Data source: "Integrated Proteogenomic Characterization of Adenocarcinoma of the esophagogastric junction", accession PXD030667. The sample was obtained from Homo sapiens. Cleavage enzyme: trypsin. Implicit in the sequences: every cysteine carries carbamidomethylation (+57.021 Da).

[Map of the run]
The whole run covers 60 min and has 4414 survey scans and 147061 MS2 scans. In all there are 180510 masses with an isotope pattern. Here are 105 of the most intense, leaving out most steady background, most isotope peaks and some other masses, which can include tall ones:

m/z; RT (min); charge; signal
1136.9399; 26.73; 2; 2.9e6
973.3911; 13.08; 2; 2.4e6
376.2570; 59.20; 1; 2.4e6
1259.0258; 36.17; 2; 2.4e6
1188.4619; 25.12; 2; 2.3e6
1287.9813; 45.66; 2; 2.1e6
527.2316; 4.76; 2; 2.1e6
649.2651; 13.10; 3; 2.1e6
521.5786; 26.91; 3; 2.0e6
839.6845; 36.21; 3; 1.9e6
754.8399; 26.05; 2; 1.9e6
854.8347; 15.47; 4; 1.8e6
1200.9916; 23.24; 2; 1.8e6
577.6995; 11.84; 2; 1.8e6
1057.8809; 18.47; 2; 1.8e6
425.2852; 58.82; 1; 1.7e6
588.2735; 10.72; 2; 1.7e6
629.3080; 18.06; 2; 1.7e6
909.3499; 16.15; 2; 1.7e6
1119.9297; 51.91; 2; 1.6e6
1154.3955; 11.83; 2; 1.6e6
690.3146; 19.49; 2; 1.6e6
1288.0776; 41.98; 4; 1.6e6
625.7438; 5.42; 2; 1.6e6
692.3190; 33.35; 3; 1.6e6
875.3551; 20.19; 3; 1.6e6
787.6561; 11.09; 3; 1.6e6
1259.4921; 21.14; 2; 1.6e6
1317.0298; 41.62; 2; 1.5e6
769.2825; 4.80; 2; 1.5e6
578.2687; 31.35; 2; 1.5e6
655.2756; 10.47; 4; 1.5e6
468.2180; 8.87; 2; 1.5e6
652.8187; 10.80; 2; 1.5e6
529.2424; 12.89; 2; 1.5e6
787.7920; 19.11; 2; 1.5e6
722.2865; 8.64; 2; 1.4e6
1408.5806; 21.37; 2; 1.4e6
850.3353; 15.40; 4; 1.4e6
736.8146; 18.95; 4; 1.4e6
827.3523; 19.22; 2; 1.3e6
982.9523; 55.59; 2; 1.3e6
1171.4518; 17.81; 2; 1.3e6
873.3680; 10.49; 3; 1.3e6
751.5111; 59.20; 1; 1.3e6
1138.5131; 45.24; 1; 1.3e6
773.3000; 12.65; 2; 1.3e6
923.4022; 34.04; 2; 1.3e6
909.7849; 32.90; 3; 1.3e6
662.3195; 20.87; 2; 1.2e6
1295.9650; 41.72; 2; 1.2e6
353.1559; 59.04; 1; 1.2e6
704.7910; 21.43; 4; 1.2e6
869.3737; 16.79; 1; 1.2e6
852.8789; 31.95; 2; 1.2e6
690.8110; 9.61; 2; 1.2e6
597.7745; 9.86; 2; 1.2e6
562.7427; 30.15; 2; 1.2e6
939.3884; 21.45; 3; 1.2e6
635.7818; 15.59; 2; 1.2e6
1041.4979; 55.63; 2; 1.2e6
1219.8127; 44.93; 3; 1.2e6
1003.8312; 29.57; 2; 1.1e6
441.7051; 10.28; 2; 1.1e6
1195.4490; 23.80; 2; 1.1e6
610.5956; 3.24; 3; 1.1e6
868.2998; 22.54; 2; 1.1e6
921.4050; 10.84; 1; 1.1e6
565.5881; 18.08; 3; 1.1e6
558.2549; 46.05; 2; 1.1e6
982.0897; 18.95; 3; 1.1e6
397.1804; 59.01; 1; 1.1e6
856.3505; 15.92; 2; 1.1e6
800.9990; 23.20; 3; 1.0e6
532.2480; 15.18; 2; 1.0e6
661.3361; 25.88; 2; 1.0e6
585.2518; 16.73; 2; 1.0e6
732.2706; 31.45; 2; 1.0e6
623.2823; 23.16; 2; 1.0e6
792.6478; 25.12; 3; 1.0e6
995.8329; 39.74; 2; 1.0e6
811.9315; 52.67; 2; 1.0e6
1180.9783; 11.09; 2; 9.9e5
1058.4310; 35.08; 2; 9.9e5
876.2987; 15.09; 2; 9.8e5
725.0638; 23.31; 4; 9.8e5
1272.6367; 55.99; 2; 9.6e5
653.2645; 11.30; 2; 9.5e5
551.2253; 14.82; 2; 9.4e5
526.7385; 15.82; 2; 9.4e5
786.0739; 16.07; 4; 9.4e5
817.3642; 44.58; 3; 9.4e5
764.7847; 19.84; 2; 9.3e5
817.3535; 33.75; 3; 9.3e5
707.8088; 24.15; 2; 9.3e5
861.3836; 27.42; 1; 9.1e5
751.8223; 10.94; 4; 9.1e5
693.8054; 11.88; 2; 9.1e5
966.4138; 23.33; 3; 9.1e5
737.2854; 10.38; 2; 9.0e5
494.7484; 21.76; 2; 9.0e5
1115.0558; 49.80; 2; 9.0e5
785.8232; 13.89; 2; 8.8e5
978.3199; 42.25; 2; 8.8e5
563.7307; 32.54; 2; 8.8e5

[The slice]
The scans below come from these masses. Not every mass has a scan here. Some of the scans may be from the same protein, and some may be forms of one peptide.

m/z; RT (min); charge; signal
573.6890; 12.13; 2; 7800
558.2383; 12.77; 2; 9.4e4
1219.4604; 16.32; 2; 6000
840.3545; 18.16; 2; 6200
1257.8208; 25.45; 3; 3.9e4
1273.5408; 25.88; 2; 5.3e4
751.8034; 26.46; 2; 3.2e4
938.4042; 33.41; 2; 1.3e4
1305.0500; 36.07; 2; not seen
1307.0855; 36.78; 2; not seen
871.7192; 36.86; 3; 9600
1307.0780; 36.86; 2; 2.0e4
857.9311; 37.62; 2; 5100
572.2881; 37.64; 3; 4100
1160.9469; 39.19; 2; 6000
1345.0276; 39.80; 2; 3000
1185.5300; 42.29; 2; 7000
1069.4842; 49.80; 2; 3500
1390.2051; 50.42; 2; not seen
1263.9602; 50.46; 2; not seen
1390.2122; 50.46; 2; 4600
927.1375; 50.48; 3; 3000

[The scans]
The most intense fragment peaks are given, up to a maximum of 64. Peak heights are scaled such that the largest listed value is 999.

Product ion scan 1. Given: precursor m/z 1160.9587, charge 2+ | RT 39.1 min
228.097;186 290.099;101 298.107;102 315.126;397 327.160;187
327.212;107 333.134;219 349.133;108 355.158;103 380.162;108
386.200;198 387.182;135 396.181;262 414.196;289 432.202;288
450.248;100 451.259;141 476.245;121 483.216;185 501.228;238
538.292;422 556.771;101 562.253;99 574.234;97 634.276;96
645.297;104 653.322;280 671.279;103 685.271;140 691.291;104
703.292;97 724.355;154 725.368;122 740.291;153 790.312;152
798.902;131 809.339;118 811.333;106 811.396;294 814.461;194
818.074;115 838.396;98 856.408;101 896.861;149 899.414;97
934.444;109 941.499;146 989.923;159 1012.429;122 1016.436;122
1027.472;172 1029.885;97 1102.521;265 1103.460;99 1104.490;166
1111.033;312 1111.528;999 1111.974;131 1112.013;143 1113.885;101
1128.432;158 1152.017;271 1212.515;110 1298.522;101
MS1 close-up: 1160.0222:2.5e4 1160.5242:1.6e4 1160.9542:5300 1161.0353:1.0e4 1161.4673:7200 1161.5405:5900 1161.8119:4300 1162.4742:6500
Best candidate: SSASVSDS[Phospho]SGFSDSESADSLYR - very low; SSASVSDSSGFS[Phospho]DSESADSLYR - very low; SSASVSDSS[Phospho]GFSDSESADSLYR - very low; SSASVS[Phospho]DSSGFSDSESADSLYR - very low
Source protein: Regulator of cell cycle RGCC (RGCC, Q9H4X1)
Peak assignments under the best match:
y3 451.259
y4 538.292
y5 653.322
y6 724.355
y7 811.396
y9 1027.472
b4 333.134
b5 432.202
b7 634.276
y11-NH3 1212.515
y19-NH3++ 1029.885
b3-H2O 228.097
b4-H2O 315.126
b5-H2O 414.196
b6-H2O 501.228
b8-H3PO4 703.292
b9-H3PO4 790.312
prec-H3PO4++ 1111.974
internal ADSL 387.182

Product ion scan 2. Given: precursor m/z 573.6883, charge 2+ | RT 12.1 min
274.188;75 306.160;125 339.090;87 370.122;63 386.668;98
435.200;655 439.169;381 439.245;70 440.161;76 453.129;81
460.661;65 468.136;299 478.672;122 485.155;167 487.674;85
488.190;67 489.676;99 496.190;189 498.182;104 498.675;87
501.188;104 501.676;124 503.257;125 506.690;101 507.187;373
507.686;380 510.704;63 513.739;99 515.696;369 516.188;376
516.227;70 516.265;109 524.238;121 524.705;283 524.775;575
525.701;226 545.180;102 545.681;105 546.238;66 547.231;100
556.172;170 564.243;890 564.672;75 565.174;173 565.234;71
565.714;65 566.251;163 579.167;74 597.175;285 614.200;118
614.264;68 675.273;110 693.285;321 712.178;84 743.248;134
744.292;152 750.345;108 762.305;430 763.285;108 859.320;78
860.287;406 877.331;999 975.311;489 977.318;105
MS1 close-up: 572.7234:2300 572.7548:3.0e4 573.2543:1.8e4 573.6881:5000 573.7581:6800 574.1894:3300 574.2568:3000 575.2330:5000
Best candidate: GNDS[Phospho]EEEMR - high
Source protein: Macrophage scavenger receptor types I and II (MSR1, P21757)
Peak assignments:
y2 306.160
y3 435.200
y4 564.243
y5 693.285
y6 860.287
y7 975.311
y8++ 545.180
b6 712.178
y4-H2O 546.238
y5-H2O 675.273
y6-H3PO4 762.305
y7-H3PO4 877.331
y7-H3PO4++ 439.169
y8-H3PO4++ 496.190
b6-H3PO4 614.200
b7-H3PO4 743.248
prec-H3PO4++ 524.705
prec-NH3++ 565.174
y8++ iso1 545.681

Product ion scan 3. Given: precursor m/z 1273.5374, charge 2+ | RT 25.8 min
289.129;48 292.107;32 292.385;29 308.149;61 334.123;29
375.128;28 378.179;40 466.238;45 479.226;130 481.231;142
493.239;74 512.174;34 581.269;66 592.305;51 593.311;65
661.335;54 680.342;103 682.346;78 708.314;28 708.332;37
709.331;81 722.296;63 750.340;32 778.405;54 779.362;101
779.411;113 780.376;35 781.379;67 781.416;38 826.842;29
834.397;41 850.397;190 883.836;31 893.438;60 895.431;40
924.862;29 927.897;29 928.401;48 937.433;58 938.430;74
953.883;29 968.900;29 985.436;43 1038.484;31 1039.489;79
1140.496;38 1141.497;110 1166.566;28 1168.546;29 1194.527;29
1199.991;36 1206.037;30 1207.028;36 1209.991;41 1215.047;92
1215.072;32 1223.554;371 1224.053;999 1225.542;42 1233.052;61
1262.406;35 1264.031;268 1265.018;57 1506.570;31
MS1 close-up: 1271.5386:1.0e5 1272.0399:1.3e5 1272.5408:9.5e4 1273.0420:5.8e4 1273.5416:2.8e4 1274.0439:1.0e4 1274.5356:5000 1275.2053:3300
Best candidate: SFDWGYEERSGAHSSAS[Phospho]PPRSR - very low; SFDWGYEERSGAHSSASPPRS[Phospho]R - very low; S[Phospho]FDWGYEERSGAHSSASPPRSR - very low
Source protein: Negative elongation factor E (NELFE, P18615), if the peptide is right
Peak assignments under the best match:
y6 779.362
y7 850.397
y8 937.433
y17-NH3++ 968.900
prec-NH3++ 1265.018

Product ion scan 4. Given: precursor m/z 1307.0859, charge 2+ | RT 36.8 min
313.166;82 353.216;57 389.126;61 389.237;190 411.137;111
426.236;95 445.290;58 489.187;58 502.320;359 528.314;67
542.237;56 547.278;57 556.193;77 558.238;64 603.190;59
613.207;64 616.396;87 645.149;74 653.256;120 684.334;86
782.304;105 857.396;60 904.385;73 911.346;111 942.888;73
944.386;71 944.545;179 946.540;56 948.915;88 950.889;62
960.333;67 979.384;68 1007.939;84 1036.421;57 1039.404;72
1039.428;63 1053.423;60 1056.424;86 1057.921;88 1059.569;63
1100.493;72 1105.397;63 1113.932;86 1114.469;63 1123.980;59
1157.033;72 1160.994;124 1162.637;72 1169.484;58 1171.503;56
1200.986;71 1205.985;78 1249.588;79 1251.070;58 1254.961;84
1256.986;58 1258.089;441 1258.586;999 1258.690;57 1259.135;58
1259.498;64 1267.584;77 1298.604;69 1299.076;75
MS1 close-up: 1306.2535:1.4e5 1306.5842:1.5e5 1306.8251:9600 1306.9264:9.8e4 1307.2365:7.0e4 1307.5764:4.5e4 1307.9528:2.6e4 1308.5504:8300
Best candidate: S[Phospho]RSIEEEQEQEEDGGSQLILEK - medium; SRS[Phospho]IEEEQEQEEDGGSQLILEK - very low
Source protein: Matrix-remodeling-associated protein 5 (MXRA5, Q9NR99)
Peak assignments under the best match:
y3 389.237
y4 502.320
y9 944.545
y10 1059.569
b3 411.137
b5 653.256
b6 782.304
b7 911.346
b8 1039.404
b18++ 1056.424
b6-H3PO4 684.334
b17-H3PO4++ 950.889
b20-NH3++ 1160.994
prec-H3PO4++ 1258.089
prec-H3PO4++ iso1 1258.586

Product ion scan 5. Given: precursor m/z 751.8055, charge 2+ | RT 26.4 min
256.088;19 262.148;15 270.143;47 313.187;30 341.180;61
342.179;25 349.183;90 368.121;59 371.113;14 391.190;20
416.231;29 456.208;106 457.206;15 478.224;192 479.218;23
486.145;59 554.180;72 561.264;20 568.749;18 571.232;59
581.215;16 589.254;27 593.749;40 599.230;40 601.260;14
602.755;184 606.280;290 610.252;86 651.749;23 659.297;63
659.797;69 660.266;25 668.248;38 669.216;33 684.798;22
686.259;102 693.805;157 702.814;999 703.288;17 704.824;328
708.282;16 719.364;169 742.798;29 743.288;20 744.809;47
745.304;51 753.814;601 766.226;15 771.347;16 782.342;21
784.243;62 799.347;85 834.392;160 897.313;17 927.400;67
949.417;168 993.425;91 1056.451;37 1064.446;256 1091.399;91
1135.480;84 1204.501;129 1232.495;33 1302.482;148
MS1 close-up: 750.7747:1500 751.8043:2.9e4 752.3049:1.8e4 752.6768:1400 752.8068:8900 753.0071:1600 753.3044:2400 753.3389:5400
Best candidate: SIS[Phospho]ADDDLQESSR - high
Source protein: Negative elongation factor E (NELFE, P18615)
Peak assignments:
y2 262.148
y3 349.183
y4 478.224
y5 606.280
y6 719.364
y7 834.392
y8 949.417
y9 1064.446
y10 1135.480
y11 1302.482
y11++ 651.749
y12++ 708.282
b3 368.121
b5 554.180
b6 669.216
b7 784.243
b8 897.313
y5-NH3 589.254
y11-H3PO4 1204.501
y11-H3PO4++ 602.755
y12-H3PO4++ 659.297
b3-H3PO4 270.143
b4-H3PO4 341.180
b5-H3PO4 456.208
b6-H3PO4 571.232
b7-H3PO4 686.259
b7-H2O 766.226
b8-H3PO4 799.347
b9-H3PO4 927.400
b10-H3PO4 1056.451
prec-H3PO4++ 702.814
prec-H2O++ 742.798
prec-NH3++ 743.288
y12-H3PO4++ iso1 659.797

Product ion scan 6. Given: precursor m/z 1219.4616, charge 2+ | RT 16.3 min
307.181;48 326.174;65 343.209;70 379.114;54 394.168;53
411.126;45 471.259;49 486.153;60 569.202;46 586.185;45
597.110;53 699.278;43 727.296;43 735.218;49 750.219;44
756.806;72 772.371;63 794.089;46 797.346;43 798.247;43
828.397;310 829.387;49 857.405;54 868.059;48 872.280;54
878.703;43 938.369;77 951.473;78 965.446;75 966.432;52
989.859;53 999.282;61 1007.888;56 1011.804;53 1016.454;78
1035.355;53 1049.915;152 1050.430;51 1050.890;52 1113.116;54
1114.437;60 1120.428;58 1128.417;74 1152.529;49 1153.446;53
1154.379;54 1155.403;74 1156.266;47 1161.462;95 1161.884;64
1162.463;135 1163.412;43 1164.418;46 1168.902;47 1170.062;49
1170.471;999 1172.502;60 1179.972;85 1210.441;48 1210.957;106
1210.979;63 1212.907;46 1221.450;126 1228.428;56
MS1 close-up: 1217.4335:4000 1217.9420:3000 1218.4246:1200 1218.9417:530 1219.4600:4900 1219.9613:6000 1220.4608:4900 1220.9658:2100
Best candidate: IET[Phospho]DEEESCDNAHGDANQPAR - medium; IETDEEES[Phospho]CDNAHGDANQPAR - very low
Source protein: Remodeling and spacing factor 1 (RSF1, Q96T23)
Peak assignments under the best match:
y3 343.209
y4 471.259
y8 828.397
y9 965.446
y14++ 756.806
y18++ 1007.888
y20-NH3++ 1154.379
b3-H3PO4 326.174
b6-H3PO4 699.278
prec-H3PO4++ 1170.471
prec-H2O++ 1210.441
prec-NH3++ 1210.957

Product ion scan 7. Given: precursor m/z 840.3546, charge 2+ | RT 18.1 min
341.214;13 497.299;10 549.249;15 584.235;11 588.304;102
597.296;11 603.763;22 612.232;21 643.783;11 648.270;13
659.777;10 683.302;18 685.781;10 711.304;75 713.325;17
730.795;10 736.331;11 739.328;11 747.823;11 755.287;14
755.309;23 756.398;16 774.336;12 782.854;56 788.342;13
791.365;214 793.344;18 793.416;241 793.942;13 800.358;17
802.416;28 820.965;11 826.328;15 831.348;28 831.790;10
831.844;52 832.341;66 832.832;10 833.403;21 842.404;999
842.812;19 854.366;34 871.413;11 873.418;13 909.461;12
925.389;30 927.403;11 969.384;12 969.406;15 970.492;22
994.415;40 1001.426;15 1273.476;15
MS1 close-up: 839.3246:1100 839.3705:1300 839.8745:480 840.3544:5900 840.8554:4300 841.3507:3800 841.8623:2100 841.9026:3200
Best candidate: DSSGQHVDVS[Phospho]PTSQR - high
Source protein: Aconitate hydratase, mitochondrial (ACO2, Q99798)
Peak assignments:
y5 588.304
y6 755.309
y7 854.366
y8 969.406
y13++ 739.328
y14++ 782.854
b6 612.232
b7 711.304
b8 826.328
b9 925.389
y7-H3PO4 756.398
y8-H3PO4 871.413
y9-H3PO4 970.492
y14-NH3++ 774.336
b10-H3PO4 994.415
b12-NH3 1273.476
prec-H3PO4++ 791.365
prec-H2O++ 831.348
prec-NH3++ 831.844
prec-NH3++ iso1 832.341

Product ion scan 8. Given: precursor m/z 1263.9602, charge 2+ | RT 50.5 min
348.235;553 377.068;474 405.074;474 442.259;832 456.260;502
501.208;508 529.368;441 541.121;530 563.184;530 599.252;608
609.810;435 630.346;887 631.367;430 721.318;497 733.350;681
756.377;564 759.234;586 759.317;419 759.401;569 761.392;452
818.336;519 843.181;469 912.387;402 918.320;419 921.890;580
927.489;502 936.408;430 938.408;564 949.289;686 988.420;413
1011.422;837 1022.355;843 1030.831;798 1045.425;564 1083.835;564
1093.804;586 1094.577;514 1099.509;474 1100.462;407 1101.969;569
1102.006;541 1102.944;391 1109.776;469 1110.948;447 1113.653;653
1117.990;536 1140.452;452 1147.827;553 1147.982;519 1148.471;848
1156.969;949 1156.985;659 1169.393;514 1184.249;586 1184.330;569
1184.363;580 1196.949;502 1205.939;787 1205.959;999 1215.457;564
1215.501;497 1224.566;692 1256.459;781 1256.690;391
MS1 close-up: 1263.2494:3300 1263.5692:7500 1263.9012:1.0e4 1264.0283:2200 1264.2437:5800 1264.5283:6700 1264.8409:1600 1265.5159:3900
Best candidate: STDEYSEADEEEEEEEGKPS[Phospho]R picked at isotope +2 - low
Source protein: Remodeling and spacing factor 1 (RSF1, Q96T23), if the peptide is right
Peak assignments:
y8 1011.422
y9 1140.452
b11 1256.459

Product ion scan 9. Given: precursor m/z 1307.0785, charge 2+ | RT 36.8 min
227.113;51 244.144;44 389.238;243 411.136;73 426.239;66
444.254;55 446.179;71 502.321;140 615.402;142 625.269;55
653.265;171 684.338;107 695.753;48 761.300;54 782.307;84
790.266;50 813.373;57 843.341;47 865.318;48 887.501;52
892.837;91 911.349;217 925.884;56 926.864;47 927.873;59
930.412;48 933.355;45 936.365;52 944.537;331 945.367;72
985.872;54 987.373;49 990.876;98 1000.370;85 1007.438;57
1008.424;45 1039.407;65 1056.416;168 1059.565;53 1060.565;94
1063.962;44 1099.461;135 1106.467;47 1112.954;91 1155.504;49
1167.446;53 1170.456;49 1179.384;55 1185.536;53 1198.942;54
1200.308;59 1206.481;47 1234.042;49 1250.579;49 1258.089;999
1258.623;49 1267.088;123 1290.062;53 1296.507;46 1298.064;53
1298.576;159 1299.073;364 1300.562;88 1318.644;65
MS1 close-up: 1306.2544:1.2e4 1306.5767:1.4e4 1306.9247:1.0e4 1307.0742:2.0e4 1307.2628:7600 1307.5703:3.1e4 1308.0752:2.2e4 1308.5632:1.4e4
Best candidate: SRS[Phospho]IEEEQEQEEDGGSQLILEK - medium; S[Phospho]RSIEEEQEQEEDGGSQLILEK - very low
Source protein: Matrix-remodeling-associated protein 5 (MXRA5, Q9NR99)
Peak assignments under the best match:
y3 389.238
y4 502.321
y5 615.402
y9 944.537
y10 1059.565
b2 244.144
b3 411.136
b5 653.265
b6 782.307
b7 911.349
b8 1039.407
b10 1296.507
b18++ 1056.416
b19++ 1112.954
b21++ 1234.042
b2-NH3 227.113
b4-H3PO4 426.239
b6-H3PO4 684.338
b7-H3PO4 813.373
b15-H3PO4++ 843.341
b17-H2O++ 990.876
b18-H3PO4++ 1007.438
b19-H3PO4++ 1063.962
a5 625.269
prec-H3PO4++ 1258.089
prec-H2O++ 1298.064
prec-NH3++ 1298.576
prec-NH3++ iso1 1299.073

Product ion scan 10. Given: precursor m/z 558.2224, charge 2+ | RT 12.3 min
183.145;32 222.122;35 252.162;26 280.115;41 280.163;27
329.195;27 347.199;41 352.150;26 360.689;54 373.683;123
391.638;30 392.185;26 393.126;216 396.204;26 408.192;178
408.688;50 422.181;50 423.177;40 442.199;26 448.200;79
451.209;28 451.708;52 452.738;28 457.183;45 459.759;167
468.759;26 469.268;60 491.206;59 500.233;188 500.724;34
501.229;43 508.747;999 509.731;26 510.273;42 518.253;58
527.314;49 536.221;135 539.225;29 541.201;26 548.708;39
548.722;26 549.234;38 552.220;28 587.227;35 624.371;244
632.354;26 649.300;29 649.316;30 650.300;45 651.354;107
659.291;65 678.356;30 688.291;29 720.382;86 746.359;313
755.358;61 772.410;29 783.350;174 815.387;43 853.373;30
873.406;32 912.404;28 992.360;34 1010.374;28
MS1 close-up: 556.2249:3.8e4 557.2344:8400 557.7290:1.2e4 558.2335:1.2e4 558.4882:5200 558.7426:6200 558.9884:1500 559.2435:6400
Best candidate: NSS[Phospho]PINCSR picked at isotope +1 - fairly high
Source protein: ETS-related transcription factor Elf-2 (ELF2, Q15723)
Peak assignments:
y3 422.181
y4 536.221
y5 649.316
y6 746.359
y6++ 373.683
y7++ 457.183
y7-H3PO4 815.387
y7-H3PO4++ 408.192
y8-H3PO4++ 451.708
prec-H2O++ 548.722

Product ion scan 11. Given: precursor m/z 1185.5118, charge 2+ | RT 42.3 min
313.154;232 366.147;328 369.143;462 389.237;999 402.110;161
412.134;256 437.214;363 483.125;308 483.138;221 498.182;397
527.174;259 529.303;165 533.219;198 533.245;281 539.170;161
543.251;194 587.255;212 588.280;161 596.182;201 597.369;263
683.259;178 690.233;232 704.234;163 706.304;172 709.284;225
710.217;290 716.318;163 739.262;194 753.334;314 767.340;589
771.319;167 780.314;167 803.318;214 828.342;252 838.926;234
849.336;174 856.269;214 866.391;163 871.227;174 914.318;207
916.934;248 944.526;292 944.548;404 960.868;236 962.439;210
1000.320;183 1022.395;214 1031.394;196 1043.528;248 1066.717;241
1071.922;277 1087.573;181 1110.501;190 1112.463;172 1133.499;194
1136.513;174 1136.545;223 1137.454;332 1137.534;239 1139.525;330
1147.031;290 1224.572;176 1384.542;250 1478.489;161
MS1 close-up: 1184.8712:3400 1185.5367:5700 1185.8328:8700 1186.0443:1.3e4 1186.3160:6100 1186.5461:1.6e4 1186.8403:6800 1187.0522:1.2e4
Best candidate: S[Phospho]IEEEQEQEEDGGSQLILEK - low; SIEEEQEQEEDGGS[Phospho]QLILEK - very low
Source protein: Matrix-remodeling-associated protein 5 (MXRA5, Q9NR99), if the peptide is right
Peak assignments under the best match:
y3 389.237
y9 944.548
b4 539.170
prec-H3PO4++ 1136.513

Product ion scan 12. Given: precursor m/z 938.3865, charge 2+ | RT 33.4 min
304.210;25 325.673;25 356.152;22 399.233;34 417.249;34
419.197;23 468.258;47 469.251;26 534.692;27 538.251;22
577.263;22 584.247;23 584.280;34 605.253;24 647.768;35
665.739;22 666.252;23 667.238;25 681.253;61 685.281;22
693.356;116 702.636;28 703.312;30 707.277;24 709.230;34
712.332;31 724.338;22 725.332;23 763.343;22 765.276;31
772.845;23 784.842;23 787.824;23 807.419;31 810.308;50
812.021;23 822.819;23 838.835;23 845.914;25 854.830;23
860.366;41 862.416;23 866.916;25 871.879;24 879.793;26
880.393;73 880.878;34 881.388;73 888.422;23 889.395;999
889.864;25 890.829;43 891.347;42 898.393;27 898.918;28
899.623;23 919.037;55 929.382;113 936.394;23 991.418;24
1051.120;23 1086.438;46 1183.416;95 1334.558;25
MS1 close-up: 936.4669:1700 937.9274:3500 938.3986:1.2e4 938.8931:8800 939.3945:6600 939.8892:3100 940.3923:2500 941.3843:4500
Best candidate: RIES[Phospho]DEEEDFENVGK - high
Source protein: Remodeling and spacing factor 1 (RSF1, Q96T23)
Peak assignments:
y4 417.249
y6 693.356
b3 399.233
b5 681.253
b6 810.308
b8++ 534.692
b9 1183.416
b10++ 665.739
b4-H3PO4 468.258
b6-H3PO4 712.332
b13-H3PO4++ 787.824
prec-H3PO4++ 889.395
prec-H2O++ 929.382

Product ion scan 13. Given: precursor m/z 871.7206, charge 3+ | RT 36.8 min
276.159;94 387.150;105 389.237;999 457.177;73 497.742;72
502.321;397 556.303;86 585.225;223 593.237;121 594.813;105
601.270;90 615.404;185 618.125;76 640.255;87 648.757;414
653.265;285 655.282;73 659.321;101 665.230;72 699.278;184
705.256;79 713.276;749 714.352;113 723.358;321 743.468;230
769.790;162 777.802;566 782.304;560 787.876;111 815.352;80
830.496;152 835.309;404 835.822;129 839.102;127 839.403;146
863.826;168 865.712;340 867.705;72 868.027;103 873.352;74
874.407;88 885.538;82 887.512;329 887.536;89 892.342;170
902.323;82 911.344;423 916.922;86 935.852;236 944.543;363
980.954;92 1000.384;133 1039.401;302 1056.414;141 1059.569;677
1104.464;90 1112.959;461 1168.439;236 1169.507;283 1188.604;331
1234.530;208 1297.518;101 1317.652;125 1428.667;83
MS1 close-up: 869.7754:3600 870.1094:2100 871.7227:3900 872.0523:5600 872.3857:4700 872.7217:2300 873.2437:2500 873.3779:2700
Best candidate: S[Phospho]RSIEEEQEQEEDGGSQLILEK - low; SRS[Phospho]IEEEQEQEEDGGSQLILEK - low
Source protein: Matrix-remodeling-associated protein 5 (MXRA5, Q9NR99)
Peak assignments under the best match:
y2 276.159
y3 389.237
y4 502.321
y5 615.404
y6 743.468
y7 830.496
y8 887.512
y9 944.543
y10 1059.569
y11 1188.604
y11++ 594.813
y12 1317.652
y12++ 659.321
y13++ 723.358
y14++ 787.876
y17++ 980.954
b5 653.265
b6 782.304
b7 911.344
b8 1039.401
b9 1168.439
b10++ 648.757
b11++ 713.276
b12++ 777.802
b13++ 835.309
b14++ 863.826
b15++ 892.342
b16++ 935.852
b18++ 1056.414
b19++ 1112.959
b20++ 1169.507
y13-NH3 1428.667
y13-H2O++ 714.352
b10-NH3++ 640.255
b19-NH3++ 1104.464
prec-H2O+++ 865.712
internal EEQ 387.150

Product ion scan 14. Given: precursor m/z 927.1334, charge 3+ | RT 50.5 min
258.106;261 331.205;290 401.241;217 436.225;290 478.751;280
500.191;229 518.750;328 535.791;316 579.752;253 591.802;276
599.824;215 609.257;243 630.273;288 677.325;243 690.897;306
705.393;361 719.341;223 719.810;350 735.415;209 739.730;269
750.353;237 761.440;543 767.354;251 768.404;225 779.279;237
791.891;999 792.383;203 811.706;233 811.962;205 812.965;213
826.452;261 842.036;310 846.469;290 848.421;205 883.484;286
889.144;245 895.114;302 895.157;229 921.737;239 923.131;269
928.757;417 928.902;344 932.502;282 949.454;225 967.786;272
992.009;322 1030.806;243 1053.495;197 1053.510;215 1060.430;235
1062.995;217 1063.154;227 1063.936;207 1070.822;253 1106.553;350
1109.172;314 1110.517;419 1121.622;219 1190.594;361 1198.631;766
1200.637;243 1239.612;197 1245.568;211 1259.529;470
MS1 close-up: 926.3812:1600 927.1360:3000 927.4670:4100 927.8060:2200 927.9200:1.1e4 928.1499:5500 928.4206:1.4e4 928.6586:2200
Best candidate: ISTVAVQSVNAGAPLITSTS[Phospho]PTTATSPK - very low; ISTVAVQSVNAGAPLITSTSPTTATS[Phospho]PK - very low; ISTVAVQSVNAGAPLITS[Phospho]TSPTTATSPK - very low
Source protein: ETS-related transcription factor Elf-2 (ELF2, Q15723), if the peptide is right
Peak assignments under the best match:
y25++ 1239.612
b4 401.241
b13 1198.631
y9-H3PO4++ 436.225
y13-H2O++ 677.325
y21-H3PO4++ 992.009

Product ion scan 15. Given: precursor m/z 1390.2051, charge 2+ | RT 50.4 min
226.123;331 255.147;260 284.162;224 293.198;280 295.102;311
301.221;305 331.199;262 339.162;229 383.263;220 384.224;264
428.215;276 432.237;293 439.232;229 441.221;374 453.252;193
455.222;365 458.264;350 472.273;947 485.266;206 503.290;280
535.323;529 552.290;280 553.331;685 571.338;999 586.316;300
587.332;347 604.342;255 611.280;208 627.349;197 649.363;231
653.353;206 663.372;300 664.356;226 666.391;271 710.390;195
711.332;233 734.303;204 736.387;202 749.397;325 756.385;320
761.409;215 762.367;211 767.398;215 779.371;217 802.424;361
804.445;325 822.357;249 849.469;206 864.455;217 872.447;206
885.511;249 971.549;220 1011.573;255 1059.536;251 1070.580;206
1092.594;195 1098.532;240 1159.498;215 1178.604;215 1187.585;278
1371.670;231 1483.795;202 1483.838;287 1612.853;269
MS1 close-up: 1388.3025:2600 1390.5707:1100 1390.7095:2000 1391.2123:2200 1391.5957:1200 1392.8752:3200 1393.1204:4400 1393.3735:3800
Best candidate: ISTVAVQSVNAGAPLITSTS[Phospho]PTTATSPK - medium; ISTVAVQSVNAGAPLITS[Phospho]TSPTTATSPK - very low
Source protein: ETS-related transcription factor Elf-2 (ELF2, Q15723), if the peptide is right
Peak assignments under the best match:
y3 331.199
y4 432.237
y5 503.290
y6 604.342
y8 802.424
b5 472.273
b6 571.338
b9 885.511
b11 1070.580
y5-H2O 485.266
y6-H2O 586.316
y11-H3PO4 1059.536
y15-H3PO4 1483.795
b3-H2O 284.162
b6-H2O 553.331

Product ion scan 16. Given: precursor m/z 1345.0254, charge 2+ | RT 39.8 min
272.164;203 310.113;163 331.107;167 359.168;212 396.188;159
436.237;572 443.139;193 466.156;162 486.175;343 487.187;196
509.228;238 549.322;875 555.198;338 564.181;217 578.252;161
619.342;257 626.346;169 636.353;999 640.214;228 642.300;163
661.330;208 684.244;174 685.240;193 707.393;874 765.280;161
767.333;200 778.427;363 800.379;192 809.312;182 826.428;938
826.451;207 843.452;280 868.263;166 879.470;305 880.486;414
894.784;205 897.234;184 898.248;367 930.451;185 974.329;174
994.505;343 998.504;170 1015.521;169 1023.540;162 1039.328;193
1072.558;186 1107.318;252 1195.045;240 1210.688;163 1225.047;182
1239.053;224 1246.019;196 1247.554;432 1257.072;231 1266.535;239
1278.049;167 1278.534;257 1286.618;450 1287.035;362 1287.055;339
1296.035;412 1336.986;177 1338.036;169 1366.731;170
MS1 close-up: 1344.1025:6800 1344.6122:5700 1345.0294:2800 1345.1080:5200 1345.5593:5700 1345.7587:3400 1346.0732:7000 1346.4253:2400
Best candidate: CSTHS[Phospho]EDSTGTATS[Phospho]LDTAASLTSTK - very low; CSTHS[Phospho]EDS[Phospho]TGTATSLDTAASLTSTK - very low; CSTHS[Phospho]EDSTGTAT[Phospho]SLDTAASLTSTK - very low; CSTHS[Phospho]EDSTGT[Phospho]ATSLDTAASLTSTK - very low
Source protein: GRIP and coiled-coil domain-containing protein 1 (GCC1, Q96CN9), if the peptide is right
Peak assignments under the best match:
y4 436.237
y5 549.322
y6 636.353
y7 707.393
y8 778.427
y9 879.470
y10 994.505
b4 486.175
b7 897.234
b3-H2O 331.107
b5-H3PO4 555.198
b6-H3PO4 684.244
prec-H3PO4++ 1296.035

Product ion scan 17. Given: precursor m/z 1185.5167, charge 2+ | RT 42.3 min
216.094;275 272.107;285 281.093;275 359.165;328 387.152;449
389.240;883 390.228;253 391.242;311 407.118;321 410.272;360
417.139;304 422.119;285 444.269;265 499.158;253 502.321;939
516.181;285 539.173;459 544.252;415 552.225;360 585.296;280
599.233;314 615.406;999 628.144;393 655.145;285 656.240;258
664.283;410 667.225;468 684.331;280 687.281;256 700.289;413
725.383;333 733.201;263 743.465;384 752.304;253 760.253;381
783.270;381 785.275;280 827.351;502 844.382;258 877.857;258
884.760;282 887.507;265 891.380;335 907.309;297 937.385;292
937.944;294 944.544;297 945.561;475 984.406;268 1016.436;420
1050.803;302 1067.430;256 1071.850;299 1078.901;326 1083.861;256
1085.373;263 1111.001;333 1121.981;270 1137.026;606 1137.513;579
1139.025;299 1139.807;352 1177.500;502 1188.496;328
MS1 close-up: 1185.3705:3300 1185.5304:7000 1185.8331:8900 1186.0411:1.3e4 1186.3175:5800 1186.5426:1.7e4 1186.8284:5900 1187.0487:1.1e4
Best candidate: S[Phospho]IEEEQEQEEDGGSQLILEK - fairly high
Source protein: Matrix-remodeling-associated protein 5 (MXRA5, Q9NR99)
Peak assignments:
y3 389.240
y4 502.321
y5 615.406
y6 743.465
y8 887.507
y9 944.544
b2 281.093
b4 539.173
b7-H3PO4 827.351
b7-H2O 907.309
internal EEQ 387.152

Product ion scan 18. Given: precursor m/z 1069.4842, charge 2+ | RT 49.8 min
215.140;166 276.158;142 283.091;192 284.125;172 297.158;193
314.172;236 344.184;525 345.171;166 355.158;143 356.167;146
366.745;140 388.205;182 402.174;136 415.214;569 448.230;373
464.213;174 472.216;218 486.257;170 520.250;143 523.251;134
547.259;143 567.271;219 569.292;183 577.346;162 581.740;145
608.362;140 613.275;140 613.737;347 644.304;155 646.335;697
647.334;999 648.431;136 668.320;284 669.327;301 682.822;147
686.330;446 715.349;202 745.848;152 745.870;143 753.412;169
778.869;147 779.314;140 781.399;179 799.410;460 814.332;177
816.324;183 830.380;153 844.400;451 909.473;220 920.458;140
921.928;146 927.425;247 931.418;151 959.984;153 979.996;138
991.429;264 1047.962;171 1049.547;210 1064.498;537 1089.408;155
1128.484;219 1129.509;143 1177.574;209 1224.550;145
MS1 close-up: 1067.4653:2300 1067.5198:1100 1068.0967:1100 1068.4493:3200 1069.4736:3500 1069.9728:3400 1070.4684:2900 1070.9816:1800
Best candidate: TIEAAEALLHM[Oxidation]ES[Phospho]PTCLR - high
Source protein: ETS-related transcription factor Elf-2 (ELF2, Q15723)
Peak assignments:
y3 448.230
y5 646.335
y8 1089.408
y9++ 613.737
b2 215.140
b3 344.184
b4 415.214
b5 486.257
b7 686.330
b8 799.410
b10 1049.547
y6-H3PO4 715.349
y7-H3PO4 844.400
y8-H3PO4 991.429
y9-H3PO4 1128.484
y9-CH4SO++ 581.740
b7-H2O 668.320
b8-H2O 781.399
internal IEA 314.172

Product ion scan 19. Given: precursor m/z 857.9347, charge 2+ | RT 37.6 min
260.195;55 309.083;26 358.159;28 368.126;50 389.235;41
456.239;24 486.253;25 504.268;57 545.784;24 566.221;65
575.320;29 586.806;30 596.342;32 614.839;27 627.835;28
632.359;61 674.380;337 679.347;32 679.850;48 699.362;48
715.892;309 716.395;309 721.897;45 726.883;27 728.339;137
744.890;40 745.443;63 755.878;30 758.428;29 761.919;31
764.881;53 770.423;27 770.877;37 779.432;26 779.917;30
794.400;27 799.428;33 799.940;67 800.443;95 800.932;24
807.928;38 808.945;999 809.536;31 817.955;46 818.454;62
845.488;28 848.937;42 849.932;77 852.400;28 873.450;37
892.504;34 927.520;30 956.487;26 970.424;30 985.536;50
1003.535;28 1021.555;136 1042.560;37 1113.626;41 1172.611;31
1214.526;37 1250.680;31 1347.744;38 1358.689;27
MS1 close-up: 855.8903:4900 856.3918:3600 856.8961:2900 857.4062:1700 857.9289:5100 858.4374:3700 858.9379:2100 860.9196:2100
Best candidate: SVT[Phospho]PTKEFLKDEIK - high
Source protein: Remodeling and spacing factor 1 (RSF1, Q96T23)
Peak assignments:
y2 260.195
y3 389.235
y4 504.268
y5 632.359
y6 745.443
y7 892.504
y8 1021.555
y9++ 575.320
y10 1250.680
y11 1347.744
y11++ 674.380
y12++ 764.881
b3 368.126
b5 566.221
b8 970.424
b12++ 728.339
y4-H2O 486.253
y8-H2O 1003.535
y12-H3PO4++ 715.892
y12-H2O++ 755.878
b6-H3PO4 596.342
b9-H3PO4 985.536
b10-H3PO4 1113.626
b11-H3PO4++ 614.839
b12-H3PO4++ 679.347
prec-H3PO4++ 808.945
prec-H2O++ 848.937
internal DEI 358.159
internal PTKEFL 716.395
b12-H3PO4++ iso1 679.850

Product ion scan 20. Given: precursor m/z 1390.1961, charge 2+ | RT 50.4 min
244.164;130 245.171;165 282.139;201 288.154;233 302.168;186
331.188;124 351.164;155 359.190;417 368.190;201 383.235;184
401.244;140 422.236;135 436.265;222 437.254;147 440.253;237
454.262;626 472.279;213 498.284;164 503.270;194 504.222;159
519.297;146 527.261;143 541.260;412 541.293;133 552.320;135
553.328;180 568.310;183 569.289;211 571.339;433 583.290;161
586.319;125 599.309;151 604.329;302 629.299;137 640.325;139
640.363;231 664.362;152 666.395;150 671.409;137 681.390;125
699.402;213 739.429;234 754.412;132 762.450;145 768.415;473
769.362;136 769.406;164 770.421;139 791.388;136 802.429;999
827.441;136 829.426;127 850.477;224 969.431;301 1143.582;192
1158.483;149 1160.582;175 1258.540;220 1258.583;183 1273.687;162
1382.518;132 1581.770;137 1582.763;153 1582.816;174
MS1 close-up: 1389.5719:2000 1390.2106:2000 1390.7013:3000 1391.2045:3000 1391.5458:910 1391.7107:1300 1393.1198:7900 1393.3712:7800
Best candidate: ISTVAVQSVNAGAPLITSTS[Phospho]PTTATSPK - medium
Source protein: ETS-related transcription factor Elf-2 (ELF2, Q15723), if the peptide is right
Peak assignments:
y2 244.164
y6 604.329
y8 802.429
y9 969.431
y12 1258.540
y15 1581.770
y15++ 791.388
b3 302.168
b4 401.244
b5 472.279
b6 571.339
b7 699.402
y6-H2O 586.319
y12-H3PO4 1160.582
y13-H3PO4 1273.687
b4-H2O 383.235
b5-H2O 454.262
b6-H2O 553.328
b7-H2O 681.390
b8-H2O 768.415
b8-NH3 769.406
a7 671.409
internal STV 288.154
internal STVA 359.190
y15 iso1 1582.763

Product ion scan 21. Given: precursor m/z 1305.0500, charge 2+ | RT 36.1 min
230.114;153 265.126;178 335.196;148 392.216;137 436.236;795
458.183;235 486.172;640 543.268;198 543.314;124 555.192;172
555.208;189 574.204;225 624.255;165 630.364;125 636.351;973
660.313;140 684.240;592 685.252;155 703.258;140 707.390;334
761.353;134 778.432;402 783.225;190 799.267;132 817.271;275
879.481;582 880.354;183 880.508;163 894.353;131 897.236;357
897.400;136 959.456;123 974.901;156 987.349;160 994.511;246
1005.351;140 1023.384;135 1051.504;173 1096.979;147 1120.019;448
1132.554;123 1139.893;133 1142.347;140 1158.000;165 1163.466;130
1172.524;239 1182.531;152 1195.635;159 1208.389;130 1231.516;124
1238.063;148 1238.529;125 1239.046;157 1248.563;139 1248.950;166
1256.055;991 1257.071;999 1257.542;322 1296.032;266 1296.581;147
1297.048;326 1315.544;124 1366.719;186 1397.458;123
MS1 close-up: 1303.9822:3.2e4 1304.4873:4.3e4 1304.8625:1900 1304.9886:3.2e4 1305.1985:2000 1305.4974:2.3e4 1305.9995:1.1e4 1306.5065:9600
Best candidate: CSTHS[Phospho]EDSTGTATSLDTAASLTSTK - medium; CSTHSEDS[Phospho]TGTATSLDTAASLTSTK - very low; CS[Phospho]THSEDSTGTATSLDTAASLTSTK - very low
Source protein: GRIP and coiled-coil domain-containing protein 1 (GCC1, Q96CN9)
Peak assignments under the best match:
y3 335.196
y4 436.236
y6 636.351
y7 707.390
y8 778.432
y9 879.481
y10 994.511
y14 1366.719
b4 486.172
b7 897.236
b10 1142.347
y23-H2O++ 1172.524
b5-H3PO4 555.192
b6-H3PO4 684.240
b7-H3PO4 799.267
b9-H3PO4 987.349
b13-H2O 1397.458
a4 458.183
prec-H3PO4++ 1256.055
prec-H2O++ 1296.032
internal GTA 230.114

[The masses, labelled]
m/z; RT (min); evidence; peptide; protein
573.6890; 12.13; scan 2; GNDS[Phospho]EEEMR; MSR1
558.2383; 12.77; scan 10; NSS[Phospho]PINCSR picked at isotope +1; ELF2
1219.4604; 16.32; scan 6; IET[Phospho]DEEESCDNAHGDANQPAR (site uncertain); RSF1
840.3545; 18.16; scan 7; DSSGQHVDVS[Phospho]PTSQR; ACO2
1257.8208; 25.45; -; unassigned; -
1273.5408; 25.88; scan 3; SFDWGYEERSGAHSSAS[Phospho]PPRSR (only a guess); NELFE, if the peptide is right
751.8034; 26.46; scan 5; SIS[Phospho]ADDDLQESSR; NELFE
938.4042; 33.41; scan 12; RIES[Phospho]DEEEDFENVGK; RSF1
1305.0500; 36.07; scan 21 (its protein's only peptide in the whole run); CSTHS[Phospho]EDSTGTATSLDTAASLTSTK (site uncertain); GCC1 (rests on one peptide)
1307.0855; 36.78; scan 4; S[Phospho]RSIEEEQEQEEDGGSQLILEK (site uncertain); MXRA5
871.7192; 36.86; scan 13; S[Phospho]RSIEEEQEQEEDGGSQLILEK (site uncertain); MXRA5
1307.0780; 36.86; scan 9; SRS[Phospho]IEEEQEQEEDGGSQLILEK (site uncertain); MXRA5
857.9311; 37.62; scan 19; SVT[Phospho]PTKEFLKDEIK; RSF1
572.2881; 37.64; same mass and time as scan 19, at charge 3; SVT[Phospho]PTKEFLKDEIK; RSF1
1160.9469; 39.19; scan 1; SSASVSDS[Phospho]SGFSDSESADSLYR (site uncertain); RGCC
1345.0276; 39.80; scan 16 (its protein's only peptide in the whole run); CSTHS[Phospho]EDSTGTATS[Phospho]LDTAASLTSTK (only a guess); GCC1, if the peptide is right (rests on one peptide)
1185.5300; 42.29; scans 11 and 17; S[Phospho]IEEEQEQEEDGGSQLILEK; MXRA5
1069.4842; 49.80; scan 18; TIEAAEALLHM[Oxidation]ES[Phospho]PTCLR; ELF2
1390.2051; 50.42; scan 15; ISTVAVQSVNAGAPLITSTS[Phospho]PTTATSPK (uncertain); ELF2, if the peptide is right
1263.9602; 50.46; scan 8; STDEYSEADEEEEEEEGKPS[Phospho]R picked at isotope +2 (uncertain); RSF1, if the peptide is right
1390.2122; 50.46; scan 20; ISTVAVQSVNAGAPLITSTS[Phospho]PTTATSPK (uncertain); ELF2, if the peptide is right
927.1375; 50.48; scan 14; ISTVAVQSVNAGAPLITSTS[Phospho]PTTATSPK (only a guess); ELF2, if the peptide is right

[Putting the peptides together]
- Scans 4, 9, 13 and 17: 2 peptides of Matrix-remodeling-associated protein 5 (MXRA5, Q9NR99). These scans cover residues 289-310 of its 2828 residues. Scan 11 may belong here too.
- Scans 6, 12 and 19: 3 peptides of Remodeling and spacing factor 1 (RSF1, Q96T23). These scans cover residues 406-419, 1303-1323 and 1342-1356 of its 1441 residues. Scan 8 may belong here too.
- Scans 10 and 18: 2 peptides of ETS-related transcription factor Elf-2 (ELF2, Q15723). These scans cover residues 95-112 and 342-350 of its 593 residues. Scans 14, 15 and 20 may belong here too.